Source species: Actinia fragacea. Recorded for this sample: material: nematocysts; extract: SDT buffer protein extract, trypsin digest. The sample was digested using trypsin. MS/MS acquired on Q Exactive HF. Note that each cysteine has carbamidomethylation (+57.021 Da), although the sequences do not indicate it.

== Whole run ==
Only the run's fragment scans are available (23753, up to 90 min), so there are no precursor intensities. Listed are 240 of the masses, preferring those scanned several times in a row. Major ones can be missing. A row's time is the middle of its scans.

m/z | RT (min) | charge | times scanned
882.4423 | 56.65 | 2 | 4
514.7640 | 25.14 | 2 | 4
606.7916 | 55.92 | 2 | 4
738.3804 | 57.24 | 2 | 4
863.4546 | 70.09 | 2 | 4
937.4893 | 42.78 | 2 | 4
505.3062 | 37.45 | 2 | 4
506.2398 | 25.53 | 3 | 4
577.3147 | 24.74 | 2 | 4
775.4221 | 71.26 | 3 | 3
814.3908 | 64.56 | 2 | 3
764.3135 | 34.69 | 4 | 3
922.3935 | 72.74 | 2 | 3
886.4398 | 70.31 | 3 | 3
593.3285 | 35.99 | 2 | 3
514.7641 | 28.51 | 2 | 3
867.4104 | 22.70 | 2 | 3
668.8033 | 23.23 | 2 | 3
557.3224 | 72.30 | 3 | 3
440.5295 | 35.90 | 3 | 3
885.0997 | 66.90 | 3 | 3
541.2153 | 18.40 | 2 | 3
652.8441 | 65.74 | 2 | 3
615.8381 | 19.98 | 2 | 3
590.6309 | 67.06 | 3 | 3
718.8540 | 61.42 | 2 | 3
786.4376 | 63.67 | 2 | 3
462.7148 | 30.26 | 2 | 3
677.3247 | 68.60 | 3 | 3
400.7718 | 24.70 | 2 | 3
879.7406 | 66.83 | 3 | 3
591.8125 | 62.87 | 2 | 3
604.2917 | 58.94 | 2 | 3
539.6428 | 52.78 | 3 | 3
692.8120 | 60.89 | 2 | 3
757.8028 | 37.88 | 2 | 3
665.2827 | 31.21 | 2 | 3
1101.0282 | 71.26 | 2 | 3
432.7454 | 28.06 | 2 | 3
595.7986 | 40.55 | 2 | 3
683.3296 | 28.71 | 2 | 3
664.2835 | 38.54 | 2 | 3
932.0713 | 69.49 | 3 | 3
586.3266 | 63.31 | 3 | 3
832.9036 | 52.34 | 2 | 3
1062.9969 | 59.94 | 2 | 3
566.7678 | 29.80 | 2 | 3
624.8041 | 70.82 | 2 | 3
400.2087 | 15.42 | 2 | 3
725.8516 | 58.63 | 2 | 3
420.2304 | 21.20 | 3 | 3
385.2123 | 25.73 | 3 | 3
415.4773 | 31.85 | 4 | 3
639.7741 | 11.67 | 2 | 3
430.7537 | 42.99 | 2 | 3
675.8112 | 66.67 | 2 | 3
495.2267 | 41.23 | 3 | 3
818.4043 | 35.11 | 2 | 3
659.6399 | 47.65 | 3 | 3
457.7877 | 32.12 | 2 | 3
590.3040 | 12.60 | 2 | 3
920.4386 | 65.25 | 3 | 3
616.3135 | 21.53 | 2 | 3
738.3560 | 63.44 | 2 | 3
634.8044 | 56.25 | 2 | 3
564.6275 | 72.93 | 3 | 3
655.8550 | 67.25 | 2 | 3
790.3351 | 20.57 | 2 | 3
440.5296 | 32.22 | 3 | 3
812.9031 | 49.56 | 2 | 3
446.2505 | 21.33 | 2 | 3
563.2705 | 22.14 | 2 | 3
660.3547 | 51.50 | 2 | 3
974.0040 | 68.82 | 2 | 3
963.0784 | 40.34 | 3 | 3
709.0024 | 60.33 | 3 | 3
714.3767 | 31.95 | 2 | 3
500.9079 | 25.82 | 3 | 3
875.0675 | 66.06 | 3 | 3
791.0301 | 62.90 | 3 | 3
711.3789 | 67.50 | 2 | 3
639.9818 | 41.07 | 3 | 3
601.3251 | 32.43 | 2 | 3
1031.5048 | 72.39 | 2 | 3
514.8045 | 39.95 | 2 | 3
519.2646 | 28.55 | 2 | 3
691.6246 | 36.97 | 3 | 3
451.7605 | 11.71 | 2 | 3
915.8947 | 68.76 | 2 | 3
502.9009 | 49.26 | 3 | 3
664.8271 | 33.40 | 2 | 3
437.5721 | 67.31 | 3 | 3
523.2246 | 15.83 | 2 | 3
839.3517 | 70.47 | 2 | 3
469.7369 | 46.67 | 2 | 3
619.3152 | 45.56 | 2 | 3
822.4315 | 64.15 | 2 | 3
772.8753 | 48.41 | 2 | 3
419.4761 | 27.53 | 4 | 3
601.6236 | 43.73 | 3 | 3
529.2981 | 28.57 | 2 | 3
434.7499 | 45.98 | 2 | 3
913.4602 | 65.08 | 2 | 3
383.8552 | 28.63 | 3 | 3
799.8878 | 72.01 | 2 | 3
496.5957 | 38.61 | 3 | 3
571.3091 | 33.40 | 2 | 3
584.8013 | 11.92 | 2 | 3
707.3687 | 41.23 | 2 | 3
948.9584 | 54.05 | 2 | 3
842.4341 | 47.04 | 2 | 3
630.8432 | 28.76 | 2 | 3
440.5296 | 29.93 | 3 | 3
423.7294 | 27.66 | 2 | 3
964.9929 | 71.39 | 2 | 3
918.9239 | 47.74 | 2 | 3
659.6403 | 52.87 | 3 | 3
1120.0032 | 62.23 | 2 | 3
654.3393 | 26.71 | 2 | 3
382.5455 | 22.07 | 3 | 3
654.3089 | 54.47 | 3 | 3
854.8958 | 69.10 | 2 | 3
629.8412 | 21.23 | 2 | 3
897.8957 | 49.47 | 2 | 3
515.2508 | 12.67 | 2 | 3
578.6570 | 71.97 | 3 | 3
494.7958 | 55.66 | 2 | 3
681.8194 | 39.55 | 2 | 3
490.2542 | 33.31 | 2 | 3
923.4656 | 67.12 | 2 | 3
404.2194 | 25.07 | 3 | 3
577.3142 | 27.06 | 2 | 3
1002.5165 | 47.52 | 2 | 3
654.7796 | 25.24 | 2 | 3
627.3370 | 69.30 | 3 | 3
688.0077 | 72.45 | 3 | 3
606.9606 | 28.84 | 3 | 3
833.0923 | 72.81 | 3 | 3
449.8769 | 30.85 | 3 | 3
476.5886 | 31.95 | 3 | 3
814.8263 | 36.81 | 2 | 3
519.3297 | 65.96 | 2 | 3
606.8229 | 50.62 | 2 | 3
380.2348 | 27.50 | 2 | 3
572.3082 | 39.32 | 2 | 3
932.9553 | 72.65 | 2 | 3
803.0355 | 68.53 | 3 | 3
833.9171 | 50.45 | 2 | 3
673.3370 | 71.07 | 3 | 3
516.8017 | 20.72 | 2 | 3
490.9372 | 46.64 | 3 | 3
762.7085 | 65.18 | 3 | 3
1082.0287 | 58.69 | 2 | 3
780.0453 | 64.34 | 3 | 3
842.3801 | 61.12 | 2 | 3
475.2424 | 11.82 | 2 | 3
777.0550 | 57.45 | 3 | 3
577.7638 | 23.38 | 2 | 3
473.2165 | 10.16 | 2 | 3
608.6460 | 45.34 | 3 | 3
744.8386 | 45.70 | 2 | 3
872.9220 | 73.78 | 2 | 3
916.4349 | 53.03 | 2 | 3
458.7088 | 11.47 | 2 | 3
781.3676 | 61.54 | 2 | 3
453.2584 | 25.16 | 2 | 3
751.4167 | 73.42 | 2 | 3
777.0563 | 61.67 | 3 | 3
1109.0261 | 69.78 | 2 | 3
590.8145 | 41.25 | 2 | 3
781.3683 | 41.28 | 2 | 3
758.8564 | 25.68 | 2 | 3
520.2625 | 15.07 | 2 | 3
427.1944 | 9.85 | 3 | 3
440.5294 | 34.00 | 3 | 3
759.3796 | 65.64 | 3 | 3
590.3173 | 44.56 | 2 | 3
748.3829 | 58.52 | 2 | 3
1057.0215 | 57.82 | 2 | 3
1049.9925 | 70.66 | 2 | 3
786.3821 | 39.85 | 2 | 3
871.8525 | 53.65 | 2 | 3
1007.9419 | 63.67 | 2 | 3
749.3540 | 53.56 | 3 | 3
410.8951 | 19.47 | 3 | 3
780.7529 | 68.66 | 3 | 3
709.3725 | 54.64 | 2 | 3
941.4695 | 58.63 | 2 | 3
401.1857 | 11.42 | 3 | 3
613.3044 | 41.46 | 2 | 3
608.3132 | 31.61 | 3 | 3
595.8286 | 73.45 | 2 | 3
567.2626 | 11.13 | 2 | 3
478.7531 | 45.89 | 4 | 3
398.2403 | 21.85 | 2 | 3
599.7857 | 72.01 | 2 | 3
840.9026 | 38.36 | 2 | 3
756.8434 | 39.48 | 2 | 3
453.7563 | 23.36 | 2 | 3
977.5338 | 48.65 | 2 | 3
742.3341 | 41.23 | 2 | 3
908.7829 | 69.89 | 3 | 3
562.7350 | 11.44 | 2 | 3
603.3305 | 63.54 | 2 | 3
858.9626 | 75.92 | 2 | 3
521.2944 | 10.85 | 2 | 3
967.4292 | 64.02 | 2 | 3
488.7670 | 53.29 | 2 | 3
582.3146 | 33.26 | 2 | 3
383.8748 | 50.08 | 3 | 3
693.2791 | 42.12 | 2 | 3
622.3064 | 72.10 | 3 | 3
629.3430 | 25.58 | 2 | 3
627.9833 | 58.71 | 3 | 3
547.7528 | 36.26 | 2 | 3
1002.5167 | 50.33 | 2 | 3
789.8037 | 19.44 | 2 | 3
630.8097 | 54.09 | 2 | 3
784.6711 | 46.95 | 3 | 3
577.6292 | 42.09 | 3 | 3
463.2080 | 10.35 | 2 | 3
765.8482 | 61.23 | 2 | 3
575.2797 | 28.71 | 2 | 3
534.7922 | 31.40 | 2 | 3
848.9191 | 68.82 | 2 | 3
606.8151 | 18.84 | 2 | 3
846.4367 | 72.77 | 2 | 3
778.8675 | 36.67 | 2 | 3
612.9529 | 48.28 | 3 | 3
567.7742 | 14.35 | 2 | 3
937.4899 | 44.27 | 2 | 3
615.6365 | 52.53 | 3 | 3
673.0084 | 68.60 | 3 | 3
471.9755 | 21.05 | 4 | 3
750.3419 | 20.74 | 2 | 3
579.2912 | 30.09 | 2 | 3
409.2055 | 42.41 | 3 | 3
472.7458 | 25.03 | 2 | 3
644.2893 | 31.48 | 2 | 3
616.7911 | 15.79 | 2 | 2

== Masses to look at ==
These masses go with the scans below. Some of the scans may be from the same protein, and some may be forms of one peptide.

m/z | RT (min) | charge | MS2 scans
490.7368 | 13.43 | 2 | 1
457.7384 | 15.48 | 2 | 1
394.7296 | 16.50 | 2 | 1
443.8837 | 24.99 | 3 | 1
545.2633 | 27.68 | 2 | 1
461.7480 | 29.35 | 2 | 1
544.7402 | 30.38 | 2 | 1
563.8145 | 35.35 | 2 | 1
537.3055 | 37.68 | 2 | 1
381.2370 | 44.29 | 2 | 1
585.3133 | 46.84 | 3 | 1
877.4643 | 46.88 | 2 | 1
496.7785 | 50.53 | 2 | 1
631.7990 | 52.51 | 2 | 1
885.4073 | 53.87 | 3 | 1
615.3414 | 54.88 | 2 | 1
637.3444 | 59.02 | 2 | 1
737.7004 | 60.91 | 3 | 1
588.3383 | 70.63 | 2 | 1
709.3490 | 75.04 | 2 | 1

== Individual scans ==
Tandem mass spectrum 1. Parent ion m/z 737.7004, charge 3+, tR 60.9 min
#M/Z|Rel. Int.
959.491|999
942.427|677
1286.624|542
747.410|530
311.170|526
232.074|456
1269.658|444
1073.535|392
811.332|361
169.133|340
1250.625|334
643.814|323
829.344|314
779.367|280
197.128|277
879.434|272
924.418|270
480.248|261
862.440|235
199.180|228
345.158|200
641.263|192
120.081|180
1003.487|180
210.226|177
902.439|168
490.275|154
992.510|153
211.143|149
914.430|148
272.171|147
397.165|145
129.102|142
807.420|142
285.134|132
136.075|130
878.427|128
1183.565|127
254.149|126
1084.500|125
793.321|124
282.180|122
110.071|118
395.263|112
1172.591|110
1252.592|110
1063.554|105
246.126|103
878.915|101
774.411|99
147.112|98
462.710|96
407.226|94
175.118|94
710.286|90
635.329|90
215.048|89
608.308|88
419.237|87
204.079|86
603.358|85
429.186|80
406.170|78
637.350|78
Assigned peaks: 959.491 [y9], 942.427 [b9], 747.410 [y7], 311.170 [internal PVN], 1269.658 [y12], 1073.535 [y10], 811.332 [b8-H2O], 169.133 [internal PV-CO], 829.344 [b8], 197.128 [internal PV], 924.418 [b9-H2O], 480.248 [y9++], 862.440 [y8], 641.263 [b6], 120.081 [immonium F], 490.275 [y4], 211.143 [internal LP], 914.430 [a9], 272.171 [y2], 285.134 [b2], 110.071 [immonium H], 1172.591 [y11], 1252.592 [b12], 462.710 [b9-H2O++], 175.118 [y1], 710.286 [b7-H2O], 635.329 [y12++], 419.237 [y3], 603.358 [y5], 429.186 [b4], 406.170 [b8-H2O++]
Possible identities:
  HFSGPDSTLPVNPDGSLAFPR (firm)
Source protein: PAN2-PAN3 deadenylation complex subunit PAN3 (LOC116290611, A0A6P8HD12, Actinia tenebrosa)
Further peaks fit a co-eluting peptide: ACIIGLDGGAPWTSAGHANAFK/3 at m/z 738.69, with 147.112 [y1], 232.074 [b2], 345.158 [b3], 902.439 [y9], 1003.487 [y10], 1286.624 [y12]

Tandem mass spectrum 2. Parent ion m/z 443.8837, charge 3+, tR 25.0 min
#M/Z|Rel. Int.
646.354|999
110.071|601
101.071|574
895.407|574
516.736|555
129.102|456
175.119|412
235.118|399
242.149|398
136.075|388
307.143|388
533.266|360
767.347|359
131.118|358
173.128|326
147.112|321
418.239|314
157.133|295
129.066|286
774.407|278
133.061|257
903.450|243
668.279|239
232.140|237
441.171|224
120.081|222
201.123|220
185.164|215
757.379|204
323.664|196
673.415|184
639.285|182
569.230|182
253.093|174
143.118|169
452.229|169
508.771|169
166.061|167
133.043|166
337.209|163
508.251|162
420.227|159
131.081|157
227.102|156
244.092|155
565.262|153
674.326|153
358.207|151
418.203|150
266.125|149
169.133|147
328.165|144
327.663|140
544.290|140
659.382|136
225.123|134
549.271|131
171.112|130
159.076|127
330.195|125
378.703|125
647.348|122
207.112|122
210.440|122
Assigned peaks: none made
Possible identities: not identified

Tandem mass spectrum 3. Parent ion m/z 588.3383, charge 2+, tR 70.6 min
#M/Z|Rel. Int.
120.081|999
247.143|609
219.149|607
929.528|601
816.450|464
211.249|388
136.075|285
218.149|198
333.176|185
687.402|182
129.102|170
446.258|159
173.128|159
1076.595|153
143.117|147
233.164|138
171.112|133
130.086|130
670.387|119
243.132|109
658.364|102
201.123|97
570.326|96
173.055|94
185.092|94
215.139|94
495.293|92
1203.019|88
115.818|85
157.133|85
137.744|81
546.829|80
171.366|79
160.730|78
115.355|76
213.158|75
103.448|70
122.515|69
Assigned peaks: 120.081 [immonium F], 247.143 [b2], 219.149 [a2], 929.528 [y8], 816.450 [y7], 218.149 [y2], 333.176 [y3], 687.402 [y6], 129.102 [y1-H2O], 446.258 [y4], 1076.595 [y9], 130.086 [y1-NH3], 243.132 [internal LE], 201.123 [y2-NH3], 215.139 [internal LE-CO]
Possible identities:
  VFLEQLLDAK (firm)
Source protein: TATA-binding protein-associated factor 172-like (LOC116292722, A0A6P8HTD2, Actinia tenebrosa)

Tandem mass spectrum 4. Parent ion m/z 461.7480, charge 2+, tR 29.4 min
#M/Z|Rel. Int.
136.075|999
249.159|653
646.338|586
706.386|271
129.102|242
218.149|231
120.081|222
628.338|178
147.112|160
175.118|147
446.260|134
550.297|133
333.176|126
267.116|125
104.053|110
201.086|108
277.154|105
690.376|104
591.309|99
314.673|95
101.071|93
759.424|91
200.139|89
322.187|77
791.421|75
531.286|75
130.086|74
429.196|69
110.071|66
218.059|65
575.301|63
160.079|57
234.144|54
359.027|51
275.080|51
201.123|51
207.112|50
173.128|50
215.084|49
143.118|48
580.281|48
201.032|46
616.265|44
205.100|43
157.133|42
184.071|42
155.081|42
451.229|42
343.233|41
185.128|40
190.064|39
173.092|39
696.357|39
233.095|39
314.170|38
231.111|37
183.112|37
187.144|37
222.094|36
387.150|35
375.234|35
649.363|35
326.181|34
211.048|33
Assigned peaks: 136.075 [immonium Y], 249.159 [a2], 646.338 [y6], 129.102 [y1-H2O], 218.149 [y2], 147.112 [y1], 446.260 [y4], 333.176 [y3], 201.086 [internal AE], 277.154 [b2], 759.424 [y7], 200.139 [y2-H2O], 130.086 [y1-NH3], 429.196 [internal AELD], 575.301 [y5], 201.123 [y2-NH3], 157.133 [internal IA-CO], 185.128 [internal IA], 173.092 [internal AE-CO], 314.170 [internal IAE]
Possible identities:
  YIAELDAK (firm)
Source protein: ATP-citrate synthase (LOC116302957, A0A6P8IMK3, Actinia tenebrosa)

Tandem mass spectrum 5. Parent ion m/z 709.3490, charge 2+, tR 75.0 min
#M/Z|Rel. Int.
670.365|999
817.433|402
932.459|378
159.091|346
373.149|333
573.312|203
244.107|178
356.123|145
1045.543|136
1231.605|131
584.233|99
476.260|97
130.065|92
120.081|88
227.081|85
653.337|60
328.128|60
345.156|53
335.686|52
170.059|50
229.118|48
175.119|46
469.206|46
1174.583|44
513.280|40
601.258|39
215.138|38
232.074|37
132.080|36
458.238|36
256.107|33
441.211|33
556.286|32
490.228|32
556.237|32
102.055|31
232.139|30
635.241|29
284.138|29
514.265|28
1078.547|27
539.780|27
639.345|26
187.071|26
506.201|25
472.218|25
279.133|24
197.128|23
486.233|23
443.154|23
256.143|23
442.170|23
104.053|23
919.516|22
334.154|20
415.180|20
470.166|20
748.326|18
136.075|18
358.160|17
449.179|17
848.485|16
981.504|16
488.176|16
Assigned peaks: 670.365 [y6], 817.433 [y7], 932.459 [y8], 159.091 [immonium W], 373.149 [b3], 573.312 [y5], 244.107 [b2], 1045.543 [y9], 1231.605 [y11], 476.260 [y4], 120.081 [immonium F], 653.337 [y6-NH3], 345.156 [a3], 335.686 [y6++], 229.118 [internal ID], 175.119 [y1], 1174.583 [y10], 601.258 [b5], 458.238 [a4], 556.286 [y5-NH3], 102.055 [immonium E], 232.139 [y2], 514.265 [y9-H2O++], 187.071 [internal GE], 486.233 [b4], 415.180 [internal GEID], 748.326 [b6], 358.160 [internal EID]
Possible identities:
  WGEIDFPPPFGR (firm)
Source protein: ATP-citrate synthase (LOC116302957, A0A6P8IMK3, Actinia tenebrosa)

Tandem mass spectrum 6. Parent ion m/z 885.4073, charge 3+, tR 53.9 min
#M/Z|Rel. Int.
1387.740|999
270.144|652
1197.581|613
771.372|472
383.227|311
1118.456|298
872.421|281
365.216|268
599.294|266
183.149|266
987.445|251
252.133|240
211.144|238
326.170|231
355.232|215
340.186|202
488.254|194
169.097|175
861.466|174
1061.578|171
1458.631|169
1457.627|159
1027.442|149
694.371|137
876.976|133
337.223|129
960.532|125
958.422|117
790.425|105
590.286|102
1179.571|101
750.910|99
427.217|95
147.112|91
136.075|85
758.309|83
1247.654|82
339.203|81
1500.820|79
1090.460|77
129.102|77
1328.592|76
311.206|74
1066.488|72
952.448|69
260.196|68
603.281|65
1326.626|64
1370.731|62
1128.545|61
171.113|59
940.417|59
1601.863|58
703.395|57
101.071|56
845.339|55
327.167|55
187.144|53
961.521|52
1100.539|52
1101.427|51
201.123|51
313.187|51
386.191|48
Assigned peaks: 270.144 [internal TPA], 1197.581 [y11], 771.372 [y7], 1118.456 [b9], 872.421 [y8], 599.294 [y11++], 987.445 [y9], 252.133 [internal TPA-H2O], 326.170 [internal PLD], 340.186 [internal PLE], 488.254 [y4], 1458.631 [b12 iso1], 1457.627 [b12], 958.422 [b8], 590.286 [y11-H2O++], 1179.571 [y11-H2O], 427.217 [internal PLDT], 136.075 [immonium Y], 758.309 [b6], 1090.460 [a9], 1328.592 [b11], 603.281 [y5], 1326.626 [y12], 940.417 [b8-H2O], 101.071 [immonium Q], 845.339 [b7], 1100.539 [y10], 1101.427 [b9-NH3], 201.123 [a2], 386.191 [y7++]
Possible identities:
  EVDNYHSLCPLEPLDTPADQGQR (firm)
Source protein: PAN2-PAN3 deadenylation complex subunit PAN3 (LOC116290611, A0A6P8HD12, Actinia tenebrosa)

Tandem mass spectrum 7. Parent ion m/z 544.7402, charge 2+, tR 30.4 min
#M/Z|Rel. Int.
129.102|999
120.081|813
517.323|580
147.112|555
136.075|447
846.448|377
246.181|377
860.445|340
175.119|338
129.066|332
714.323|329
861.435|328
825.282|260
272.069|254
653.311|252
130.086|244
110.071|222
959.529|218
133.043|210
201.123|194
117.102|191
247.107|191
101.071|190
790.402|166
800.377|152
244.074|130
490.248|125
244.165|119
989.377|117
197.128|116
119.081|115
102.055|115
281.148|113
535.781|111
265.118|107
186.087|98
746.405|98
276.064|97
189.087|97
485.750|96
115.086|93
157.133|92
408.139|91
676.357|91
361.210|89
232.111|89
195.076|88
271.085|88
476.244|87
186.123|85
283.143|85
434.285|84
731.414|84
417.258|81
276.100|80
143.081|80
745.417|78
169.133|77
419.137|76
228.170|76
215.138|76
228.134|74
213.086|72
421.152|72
Assigned peaks: 129.102 [y1-H2O], 120.081 [immonium F], 147.112 [y1], 136.075 [immonium Y], 246.181 [y2], 825.282 [b6-H2O], 272.069 [b2-NH3], 653.311 [y5], 130.086 [y1-NH3], 133.043 [immonium C(cam)], 101.071 [a1], 800.377 [y6], 490.248 [y4], 102.055 [immonium E], 408.139 [internal YED], 361.210 [y3], 271.085 [b2-H2O], 419.137 [b3-NH3], 228.170 [y2-H2O]
Possible identities:
  QCFYEDVK (firm)
Source protein: Transmembrane emp24 domain-containing protein 7-like (LOC116305684, A0A6P8IZZ2, Actinia tenebrosa)

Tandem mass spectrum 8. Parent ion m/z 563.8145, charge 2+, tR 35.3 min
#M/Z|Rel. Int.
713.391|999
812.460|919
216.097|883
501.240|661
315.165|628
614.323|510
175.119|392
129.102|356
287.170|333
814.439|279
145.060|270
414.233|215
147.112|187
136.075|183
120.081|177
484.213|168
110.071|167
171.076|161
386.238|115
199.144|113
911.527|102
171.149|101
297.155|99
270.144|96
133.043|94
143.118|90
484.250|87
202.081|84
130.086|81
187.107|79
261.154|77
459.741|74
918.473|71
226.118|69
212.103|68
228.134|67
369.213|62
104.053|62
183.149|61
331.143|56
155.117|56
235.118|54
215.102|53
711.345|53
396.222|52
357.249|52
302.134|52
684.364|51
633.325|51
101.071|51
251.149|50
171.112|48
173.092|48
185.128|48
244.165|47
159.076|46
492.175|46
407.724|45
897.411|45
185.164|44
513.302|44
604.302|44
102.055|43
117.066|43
Assigned peaks: 713.391 [y6], 812.460 [y7], 216.097 [b3], 501.240 [y4], 315.165 [b4], 614.323 [y5], 175.119 [y1], 287.170 [a4], 145.060 [b2], 414.233 [b5], 484.213 [y4-NH3], 386.238 [a5], 199.144 [internal VV], 911.527 [y8], 171.149 [internal VV-CO], 297.155 [b4-H2O], 143.118 [internal AV-CO], 212.103 [internal PN], 228.134 [internal GAV], 396.222 [b5-H2O], 171.112 [internal AV], 513.302 [b6], 117.066 [a2]
Possible identities:
  SGAVVVLPNDR (firm)
Source protein: dCMP deaminase (LOC116286949, A0A6P8H219, Actinia tenebrosa)

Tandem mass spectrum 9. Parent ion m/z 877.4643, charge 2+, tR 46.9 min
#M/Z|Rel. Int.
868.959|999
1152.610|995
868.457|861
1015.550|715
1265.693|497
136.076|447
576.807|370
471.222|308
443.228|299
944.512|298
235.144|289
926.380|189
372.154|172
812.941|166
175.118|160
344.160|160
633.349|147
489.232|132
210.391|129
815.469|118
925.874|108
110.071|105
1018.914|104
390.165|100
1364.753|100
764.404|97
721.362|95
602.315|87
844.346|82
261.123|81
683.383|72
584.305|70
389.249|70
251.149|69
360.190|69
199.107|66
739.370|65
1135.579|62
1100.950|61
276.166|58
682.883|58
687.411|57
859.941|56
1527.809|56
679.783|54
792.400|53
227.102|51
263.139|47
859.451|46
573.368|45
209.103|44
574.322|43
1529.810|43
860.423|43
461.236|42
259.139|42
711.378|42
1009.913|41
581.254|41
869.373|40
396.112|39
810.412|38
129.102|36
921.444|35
Assigned peaks: 868.959 [precursor-H2O++ iso1], 1152.610 [y10], 868.457 [precursor-H2O++], 1015.550 [y9], 1265.693 [y11], 136.076 [immonium Y], 576.807 [y10++], 471.222 [b4-H2O], 944.512 [y8], 235.144 [internal YV-CO], 372.154 [b3-H2O], 812.941 [y14++], 175.118 [y1], 633.349 [y11++], 489.232 [b4], 815.469 [y7], 110.071 [immonium H], 390.165 [b3], 1364.753 [y12], 721.362 [b6-H2O], 602.315 [b5], 261.123 [internal PY], 683.383 [y12++ iso1], 584.305 [b5-H2O], 389.249 [y3], 251.149 [internal IH], 360.190 [internal PYV], 199.107 [a2], 739.370 [b6], 1135.579 [y10-NH3], 276.166 [y2], 682.883 [y12++], 687.411 [y6], 1527.809 [y13], 792.400 [b7-H2O], 227.102 [b2], 263.139 [internal YV], 573.368 [y5], 209.103 [internal HA], 574.322 [a5], 461.236 [a4], 259.139 [y2-NH3], 711.378 [a6], 810.412 [b7], 921.444 [b8-H2O]
Possible identities:
  EPYVIHAEQNALLTR (firm)
Source protein: dCMP deaminase (LOC116286949, A0A6P8H219, Actinia tenebrosa)

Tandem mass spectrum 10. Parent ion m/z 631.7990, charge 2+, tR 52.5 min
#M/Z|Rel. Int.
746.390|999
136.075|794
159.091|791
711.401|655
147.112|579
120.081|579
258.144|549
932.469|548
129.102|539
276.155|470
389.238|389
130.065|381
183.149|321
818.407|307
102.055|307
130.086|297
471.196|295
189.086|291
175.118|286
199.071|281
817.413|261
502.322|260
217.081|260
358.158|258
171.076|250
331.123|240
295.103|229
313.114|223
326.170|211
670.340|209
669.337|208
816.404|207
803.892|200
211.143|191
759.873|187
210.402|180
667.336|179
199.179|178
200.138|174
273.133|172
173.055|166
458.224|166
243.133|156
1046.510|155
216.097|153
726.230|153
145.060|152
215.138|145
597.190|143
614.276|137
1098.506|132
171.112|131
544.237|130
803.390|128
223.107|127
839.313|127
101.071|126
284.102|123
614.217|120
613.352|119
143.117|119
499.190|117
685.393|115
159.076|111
Assigned peaks: 746.390 [y6], 159.091 [immonium W], 147.112 [y1], 258.144 [y2-H2O], 932.469 [y7], 129.102 [y1-H2O], 276.155 [y2], 389.238 [y3], 102.055 [a1], 130.086 [y1-NH3], 189.086 [a2], 199.071 [b2-H2O], 502.322 [y4], 217.081 [b2], 358.158 [internal DEL], 331.123 [b3], 313.114 [b3-H2O], 458.224 [y7-NH3++], 243.133 [internal EL], 1046.510 [y8], 215.138 [internal EL-CO], 544.237 [internal WDEL], 614.217 [b5-H2O], 613.352 [y5-H2O], 499.190 [b4-H2O]
Possible identities:
  ESNWDELIEK (firm)
Source protein: ATP-citrate synthase (LOC116302957, A0A6P8IMK3, Actinia tenebrosa)

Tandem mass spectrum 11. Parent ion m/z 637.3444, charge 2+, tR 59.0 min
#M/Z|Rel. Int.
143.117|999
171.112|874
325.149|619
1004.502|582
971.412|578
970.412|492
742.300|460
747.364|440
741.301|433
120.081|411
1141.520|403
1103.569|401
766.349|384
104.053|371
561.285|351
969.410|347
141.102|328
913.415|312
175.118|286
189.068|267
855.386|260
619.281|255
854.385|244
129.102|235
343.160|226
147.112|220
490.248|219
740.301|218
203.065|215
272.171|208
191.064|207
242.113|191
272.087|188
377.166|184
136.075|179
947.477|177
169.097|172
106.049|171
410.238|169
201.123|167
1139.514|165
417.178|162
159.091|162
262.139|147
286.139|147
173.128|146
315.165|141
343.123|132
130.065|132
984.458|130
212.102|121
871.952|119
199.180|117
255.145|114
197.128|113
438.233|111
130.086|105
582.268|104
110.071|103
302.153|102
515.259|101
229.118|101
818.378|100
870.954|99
Assigned peaks: 143.117 [a2], 171.112 [b2], 1004.502 [y9], 747.364 [y6], 1103.569 [y10], 561.285 [y5], 129.102 [y1-H2O], 147.112 [y1], 490.248 [y4], 377.166 [y3], 947.477 [y8], 159.091 [immonium W], 262.139 [y2], 130.086 [y1-NH3]
Possible identities:
  AVVGSLWAIDDK (firm)
Source protein: Tetratricopeptide repeat protein 28-like isoform X2 (LOC116308563, A0A6P8JEQ6, Actinia tenebrosa)

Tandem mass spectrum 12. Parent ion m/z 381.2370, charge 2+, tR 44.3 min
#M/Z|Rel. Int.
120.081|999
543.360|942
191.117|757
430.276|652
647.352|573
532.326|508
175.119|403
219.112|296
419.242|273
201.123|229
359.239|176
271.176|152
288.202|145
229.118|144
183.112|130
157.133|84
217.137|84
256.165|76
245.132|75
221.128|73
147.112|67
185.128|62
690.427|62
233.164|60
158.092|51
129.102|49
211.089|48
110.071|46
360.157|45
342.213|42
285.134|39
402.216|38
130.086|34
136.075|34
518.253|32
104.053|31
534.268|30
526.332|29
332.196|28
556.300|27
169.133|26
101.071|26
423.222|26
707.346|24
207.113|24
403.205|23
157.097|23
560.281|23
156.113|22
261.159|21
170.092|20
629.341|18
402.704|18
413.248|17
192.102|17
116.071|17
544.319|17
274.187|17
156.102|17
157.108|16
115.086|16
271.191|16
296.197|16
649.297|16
Assigned peaks: 120.081 [immonium F], 543.360 [y5], 191.117 [a2], 430.276 [y4], 175.119 [y1], 219.112 [b2], 359.239 [y3], 271.176 [y2-NH3], 288.202 [y2], 157.133 [internal LA-CO], 256.165 [internal LAA], 185.128 [internal LA], 690.427 [y6], 233.164 [internal FL-CO], 158.092 [y1-NH3], 342.213 [y3-NH3], 526.332 [y5-NH3], 332.196 [b3], 261.159 [internal FL], 413.248 [y4-NH3], 157.108 [y1-H2O]
Possible identities:
  AFLAALR (firm)
Source protein: dCMP deaminase (LOC116286949, A0A6P8H219, Actinia tenebrosa)

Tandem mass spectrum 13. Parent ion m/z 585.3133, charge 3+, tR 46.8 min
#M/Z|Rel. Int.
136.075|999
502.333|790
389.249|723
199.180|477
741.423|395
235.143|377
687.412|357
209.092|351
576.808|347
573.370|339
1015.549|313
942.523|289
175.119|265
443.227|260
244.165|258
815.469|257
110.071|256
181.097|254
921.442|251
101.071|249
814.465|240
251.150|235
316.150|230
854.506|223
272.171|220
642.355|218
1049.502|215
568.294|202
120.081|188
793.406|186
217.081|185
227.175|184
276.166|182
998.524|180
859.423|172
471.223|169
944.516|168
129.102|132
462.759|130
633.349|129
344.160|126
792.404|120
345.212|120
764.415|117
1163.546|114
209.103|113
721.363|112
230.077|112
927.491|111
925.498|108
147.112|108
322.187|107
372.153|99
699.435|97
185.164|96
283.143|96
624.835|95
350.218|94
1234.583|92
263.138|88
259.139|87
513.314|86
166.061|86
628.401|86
The same neutral mass as scan 9, in a different charge state and at about the same time. Recurring here: scan 9's y3, y5, y6, y7, y8, y9, y10++ and y11++.
Assigned peaks: 136.075 [immonium Y], 502.333 [y4], 389.249 [y3], 235.143 [internal YV-CO], 687.412 [y6], 209.092 [b2-H2O], 576.808 [y10++], 573.370 [y5], 1015.549 [y9], 175.119 [y1], 815.469 [y7], 110.071 [immonium H], 921.442 [b8-H2O], 101.071 [immonium Q], 251.150 [internal IH], 1049.502 [b9-H2O], 568.294 [y10-NH3++], 276.166 [y2], 998.524 [y9-NH3], 471.223 [b4-H2O], 944.516 [y8], 633.349 [y11++], 792.404 [b7-H2O], 764.415 [y13++], 1163.546 [b10-H2O], 209.103 [internal HA], 721.363 [b6-H2O], 927.491 [y8-NH3], 322.187 [internal IHA], 372.153 [b3-H2O], 624.835 [y11-NH3++], 350.218 [internal VIH], 1234.583 [b11-H2O], 263.138 [internal YV], 259.139 [y2-NH3]
Possible identities:
  EPYVIHAEQNALLTR (firm)
Source protein: dCMP deaminase (LOC116286949, A0A6P8H219, Actinia tenebrosa)
Further peaks fit a co-eluting peptide: ILQDAGILTPK/2 at m/z 584.85, with 147.112 [y1], 227.175 [b2], 244.165 [y2], 345.212 [y3], 628.401 [y6], 699.435 [y7], 814.465 [y8], 942.523 [y9]

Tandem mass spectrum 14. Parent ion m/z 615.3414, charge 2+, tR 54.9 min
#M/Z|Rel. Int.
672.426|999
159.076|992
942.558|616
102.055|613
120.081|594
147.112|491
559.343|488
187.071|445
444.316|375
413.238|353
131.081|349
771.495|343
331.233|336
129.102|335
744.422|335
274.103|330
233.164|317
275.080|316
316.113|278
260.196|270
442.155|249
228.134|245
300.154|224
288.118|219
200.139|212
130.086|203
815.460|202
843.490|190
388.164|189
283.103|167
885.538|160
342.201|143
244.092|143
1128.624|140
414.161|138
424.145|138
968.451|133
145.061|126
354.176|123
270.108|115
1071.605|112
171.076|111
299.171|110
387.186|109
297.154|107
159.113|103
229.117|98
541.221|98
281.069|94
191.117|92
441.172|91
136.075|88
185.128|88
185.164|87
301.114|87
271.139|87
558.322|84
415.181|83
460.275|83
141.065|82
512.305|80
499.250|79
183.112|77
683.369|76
Assigned peaks: 102.055 [immonium E], 147.112 [y1], 559.343 [y5], 413.238 [internal VEAL], 331.233 [y3], 129.102 [y1-H2O], 744.422 [y7], 274.103 [b3], 260.196 [y2], 300.154 [internal GEL], 130.086 [y1-NH3], 843.490 [y8], 342.201 [internal ELV], 145.061 [b2], 387.186 [b4], 460.275 [y4]
Possible identities:
  SGELVNAVEALK (firm)
Source protein: Nucleoredoxin-like protein 2 (LOC116300290, A0A6P8IE83, Actinia tenebrosa)

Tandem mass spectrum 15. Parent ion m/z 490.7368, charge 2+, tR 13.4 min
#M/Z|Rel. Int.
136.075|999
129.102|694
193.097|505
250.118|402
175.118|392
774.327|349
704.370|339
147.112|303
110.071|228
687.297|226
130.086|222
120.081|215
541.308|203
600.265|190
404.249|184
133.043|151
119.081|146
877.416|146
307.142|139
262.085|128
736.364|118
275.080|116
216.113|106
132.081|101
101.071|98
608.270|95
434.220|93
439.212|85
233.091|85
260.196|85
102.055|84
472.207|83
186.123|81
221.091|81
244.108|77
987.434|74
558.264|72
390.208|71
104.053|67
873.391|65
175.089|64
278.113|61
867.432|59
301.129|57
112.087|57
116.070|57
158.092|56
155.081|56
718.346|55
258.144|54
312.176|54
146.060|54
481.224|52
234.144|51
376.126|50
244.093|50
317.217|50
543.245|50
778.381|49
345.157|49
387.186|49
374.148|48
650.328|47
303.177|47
Assigned peaks: 175.118 [y1], 101.071 [immonium Q], 390.208 [y3], 104.053 [immonium M], 175.089 [a2], 112.087 [immonium R-NH3], 158.092 [y1-NH3], 778.381 [y6], 650.328 [y5], 303.177 [y2]
Possible identities:
  MAQM(+15.99)LSQR (good)
Source protein: dCMP deaminase (LOC116286949, A0A6P8H219, Actinia tenebrosa)

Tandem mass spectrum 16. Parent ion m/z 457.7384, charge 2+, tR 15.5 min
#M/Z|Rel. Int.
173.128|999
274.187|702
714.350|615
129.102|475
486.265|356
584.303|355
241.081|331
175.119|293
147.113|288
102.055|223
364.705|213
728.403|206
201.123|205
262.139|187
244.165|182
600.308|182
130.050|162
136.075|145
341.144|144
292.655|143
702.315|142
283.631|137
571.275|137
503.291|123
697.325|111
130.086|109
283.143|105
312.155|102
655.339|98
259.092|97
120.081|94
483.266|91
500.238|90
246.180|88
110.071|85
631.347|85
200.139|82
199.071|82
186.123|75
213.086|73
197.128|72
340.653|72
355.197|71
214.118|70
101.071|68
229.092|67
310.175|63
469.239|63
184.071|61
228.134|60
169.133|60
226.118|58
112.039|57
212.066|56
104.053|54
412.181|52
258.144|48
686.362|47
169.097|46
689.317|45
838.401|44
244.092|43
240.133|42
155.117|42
Assigned peaks: 173.128 [a2], 274.187 [y2], 714.350 [y6], 486.265 [y4], 175.119 [y1], 201.123 [b2], 600.308 [y5], 697.325 [y6-NH3], 312.155 [internal PDV], 469.239 [y4-NH3], 412.181 [b4-NH3]
Possible identities:
  SLNNPDVR (firm)
Source protein: ATP-citrate synthase (LOC116302957, A0A6P8IMK3, Actinia tenebrosa)

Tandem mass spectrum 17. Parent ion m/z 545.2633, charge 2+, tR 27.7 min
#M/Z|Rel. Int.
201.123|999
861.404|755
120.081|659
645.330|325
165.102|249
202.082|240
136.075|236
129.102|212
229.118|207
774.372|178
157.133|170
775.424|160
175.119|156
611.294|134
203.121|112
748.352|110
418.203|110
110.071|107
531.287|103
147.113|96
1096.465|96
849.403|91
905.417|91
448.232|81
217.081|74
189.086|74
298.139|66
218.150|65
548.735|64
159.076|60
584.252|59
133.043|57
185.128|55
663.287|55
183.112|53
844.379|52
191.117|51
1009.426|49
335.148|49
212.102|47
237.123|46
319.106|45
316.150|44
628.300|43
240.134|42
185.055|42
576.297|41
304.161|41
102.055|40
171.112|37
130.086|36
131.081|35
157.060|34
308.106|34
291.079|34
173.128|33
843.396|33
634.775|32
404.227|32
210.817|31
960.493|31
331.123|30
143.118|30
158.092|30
Assigned peaks: 201.123 [a2], 861.404 [y7], 645.330 [y5], 229.118 [b2], 774.372 [y6], 175.119 [y1], 418.203 [y3], 531.287 [y4], 217.081 [internal SE], 189.086 [internal SE-CO], 298.139 [b3-H2O], 844.379 [y7-NH3], 316.150 [b3], 628.300 [y5-NH3], 304.161 [y2], 102.055 [immonium E], 843.396 [y7-H2O], 331.123 [internal SEN], 158.092 [y1-NH3]
Possible identities:
  DLSENLNER (firm)
Source protein: Transmembrane emp24 domain-containing protein 7-like (LOC116305684, A0A6P8IZZ2, Actinia tenebrosa)

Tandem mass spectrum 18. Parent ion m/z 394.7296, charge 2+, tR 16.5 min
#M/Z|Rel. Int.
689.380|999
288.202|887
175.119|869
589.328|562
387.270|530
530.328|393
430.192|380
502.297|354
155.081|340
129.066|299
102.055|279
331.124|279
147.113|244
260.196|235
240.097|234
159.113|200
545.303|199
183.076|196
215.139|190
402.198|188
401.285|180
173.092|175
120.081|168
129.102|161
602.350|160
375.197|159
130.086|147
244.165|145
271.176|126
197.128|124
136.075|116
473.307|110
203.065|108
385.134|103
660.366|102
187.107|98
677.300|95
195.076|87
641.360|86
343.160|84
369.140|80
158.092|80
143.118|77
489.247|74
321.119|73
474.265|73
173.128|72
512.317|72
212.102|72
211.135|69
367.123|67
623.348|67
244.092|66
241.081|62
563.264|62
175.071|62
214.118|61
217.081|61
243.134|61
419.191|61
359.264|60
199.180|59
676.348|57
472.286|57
Assigned peaks: 689.380 [y6], 430.192 [b4], 102.055 [immonium E], 331.124 [internal SEN], 147.113 [y1], 260.196 [y2], 159.113 [a2], 402.198 [a4], 129.102 [y1-H2O], 602.350 [y5], 130.086 [y1-NH3], 473.307 [y4], 187.107 [b2], 343.160 [internal ENV], 359.264 [y3]
Possible identities:
  VSENVIK (firm)
Source protein: dCMP deaminase (LOC116286949, A0A6P8H219, Actinia tenebrosa)

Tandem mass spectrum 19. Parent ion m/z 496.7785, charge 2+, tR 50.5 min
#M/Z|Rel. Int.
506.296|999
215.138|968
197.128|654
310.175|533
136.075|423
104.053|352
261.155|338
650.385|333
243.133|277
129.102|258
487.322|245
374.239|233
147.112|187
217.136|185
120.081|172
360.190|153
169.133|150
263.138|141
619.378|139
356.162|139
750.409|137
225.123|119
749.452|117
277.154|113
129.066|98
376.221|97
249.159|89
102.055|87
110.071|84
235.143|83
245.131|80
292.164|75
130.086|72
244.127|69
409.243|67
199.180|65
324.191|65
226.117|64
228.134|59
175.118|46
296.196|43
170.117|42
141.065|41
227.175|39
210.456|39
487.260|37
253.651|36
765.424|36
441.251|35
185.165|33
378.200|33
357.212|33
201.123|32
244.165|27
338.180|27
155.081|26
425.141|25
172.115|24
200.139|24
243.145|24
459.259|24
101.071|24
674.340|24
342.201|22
Assigned peaks: 506.296 [y4], 215.138 [a2], 197.128 [internal PV], 310.175 [y2], 136.075 [immonium Y], 104.053 [immonium M], 243.133 [b2], 129.102 [y1-H2O], 147.112 [y1], 217.136 [internal IM-CO], 360.190 [internal PVY], 169.133 [internal PV-CO], 263.138 [internal VY], 619.378 [y5], 356.162 [b3-H2O], 225.123 [b2-H2O], 102.055 [a1], 235.143 [internal VY-CO], 245.131 [internal IM], 292.164 [y2-H2O], 130.086 [y1-NH3], 409.243 [y3], 487.260 [b4], 253.651 [y4++], 441.251 [internal MIPV], 459.259 [a4]
Possible identities:
  EIMIPVYK (firm)
Source protein: ATP-citrate synthase (LOC116302957, A0A6P8IMK3, Actinia tenebrosa)

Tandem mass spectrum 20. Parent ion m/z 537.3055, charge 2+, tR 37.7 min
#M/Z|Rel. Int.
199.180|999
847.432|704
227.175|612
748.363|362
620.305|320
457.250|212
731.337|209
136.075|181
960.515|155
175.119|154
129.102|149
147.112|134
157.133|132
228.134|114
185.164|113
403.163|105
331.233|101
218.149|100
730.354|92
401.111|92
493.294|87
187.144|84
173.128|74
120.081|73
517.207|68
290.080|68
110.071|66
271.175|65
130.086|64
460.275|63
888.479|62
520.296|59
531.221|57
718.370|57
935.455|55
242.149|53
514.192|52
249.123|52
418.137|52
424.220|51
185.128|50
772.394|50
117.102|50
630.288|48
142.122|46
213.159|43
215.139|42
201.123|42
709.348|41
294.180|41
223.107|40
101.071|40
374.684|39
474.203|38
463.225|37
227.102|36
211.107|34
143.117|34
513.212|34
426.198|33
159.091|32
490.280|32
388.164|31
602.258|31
Assigned peaks: 199.180 [a2], 847.432 [y7], 227.175 [b2], 748.363 [y6], 620.305 [y5], 731.337 [y6-NH3], 960.515 [y8], 129.102 [y1-H2O], 147.112 [y1], 157.133 [internal LA-CO], 228.134 [internal VQ], 185.164 [internal LV-CO], 403.163 [internal CEL], 331.233 [y3], 218.149 [y2], 730.354 [y6-H2O], 517.207 [internal VQCE], 290.080 [internal CE], 130.086 [y1-NH3], 460.275 [y4], 531.221 [internal QCEL], 418.137 [internal QCE], 424.220 [y7++], 185.128 [internal LA], 213.159 [internal LV], 201.123 [y2-NH3], 101.071 [immonium Q], 374.684 [y6++], 474.203 [internal CELA], 388.164 [internal VQC]
Possible identities:
  LLVQCELAK (firm)
Source protein: dCMP deaminase (LOC116286949, A0A6P8H219, Actinia tenebrosa)

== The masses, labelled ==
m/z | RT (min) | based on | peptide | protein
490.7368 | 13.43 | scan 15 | MAQM(+15.99)LSQR | dCMP deaminase (A0A6P8H219)
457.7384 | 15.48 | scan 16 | SLNNPDVR | ATP-citrate synthase (A0A6P8IMK3)
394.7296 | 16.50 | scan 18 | VSENVIK | dCMP deaminase (A0A6P8H219)
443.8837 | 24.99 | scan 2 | unknown | -
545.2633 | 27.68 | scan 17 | DLSENLNER | Transmembrane emp24 domain-containing protein 7-like (A0A6P8IZZ2)
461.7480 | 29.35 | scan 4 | YIAELDAK | ATP-citrate synthase (A0A6P8IMK3)
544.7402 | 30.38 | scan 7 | QCFYEDVK | Transmembrane emp24 domain-containing protein 7-like (A0A6P8IZZ2)
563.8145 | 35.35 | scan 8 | SGAVVVLPNDR | dCMP deaminase (A0A6P8H219)
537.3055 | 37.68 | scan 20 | LLVQCELAK | dCMP deaminase (A0A6P8H219)
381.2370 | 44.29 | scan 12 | AFLAALR | dCMP deaminase (A0A6P8H219)
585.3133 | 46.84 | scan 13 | EPYVIHAEQNALLTR | dCMP deaminase (A0A6P8H219)
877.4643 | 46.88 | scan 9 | EPYVIHAEQNALLTR | dCMP deaminase (A0A6P8H219)
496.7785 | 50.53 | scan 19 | EIMIPVYK | ATP-citrate synthase (A0A6P8IMK3)
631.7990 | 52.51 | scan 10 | ESNWDELIEK | ATP-citrate synthase (A0A6P8IMK3)
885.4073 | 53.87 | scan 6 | EVDNYHSLCPLEPLDTPADQGQR | PAN2-PAN3 deadenylation complex subunit PAN3 (A0A6P8HD12)
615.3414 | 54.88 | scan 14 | SGELVNAVEALK | Nucleoredoxin-like protein 2 (A0A6P8IE83)
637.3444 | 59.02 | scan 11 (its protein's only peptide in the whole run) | AVVGSLWAIDDK | Tetratricopeptide repeat protein 28-like isoform X2 (A0A6P8JEQ6) (rests on one peptide)
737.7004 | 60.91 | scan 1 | HFSGPDSTLPVNPDGSLAFPR | PAN2-PAN3 deadenylation complex subunit PAN3 (A0A6P8HD12)
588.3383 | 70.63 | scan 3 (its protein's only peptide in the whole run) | VFLEQLLDAK | TATA-binding protein-associated factor 172-like (A0A6P8HTD2) (rests on one peptide)
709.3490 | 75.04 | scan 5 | WGEIDFPPPFGR | ATP-citrate synthase (A0A6P8IMK3)

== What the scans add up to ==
- Scans 1 and 6: 2 peptides of PAN2-PAN3 deadenylation complex subunit PAN3 (LOC116290611, A0A6P8HD12, Actinia tenebrosa). These scans cover residues 273-295 and 379-399 of its 689 residues.
- Scans 4, 5, 10, 16 and 19: 5 peptides of ATP-citrate synthase (LOC116302957, A0A6P8IMK3, Actinia tenebrosa). These scans cover residues 36-45, 232-243, 251-258, 535-542 and 967-974 of its 1093 residues.
- Scans 7 and 17: 2 peptides of Transmembrane emp24 domain-containing protein 7-like (LOC116305684, A0A6P8IZZ2, Actinia tenebrosa). These scans cover residues 36-43 and 167-175 of its 209 residues.
- Scans 8, 9, 12, 13, 15, 18 and 20: 6 peptides of dCMP deaminase (LOC116286949, A0A6P8H219, Actinia tenebrosa). These scans cover residues 87-97, 141-149, 186-192, 328-335, 385-399 and 448-454 of its 481 residues.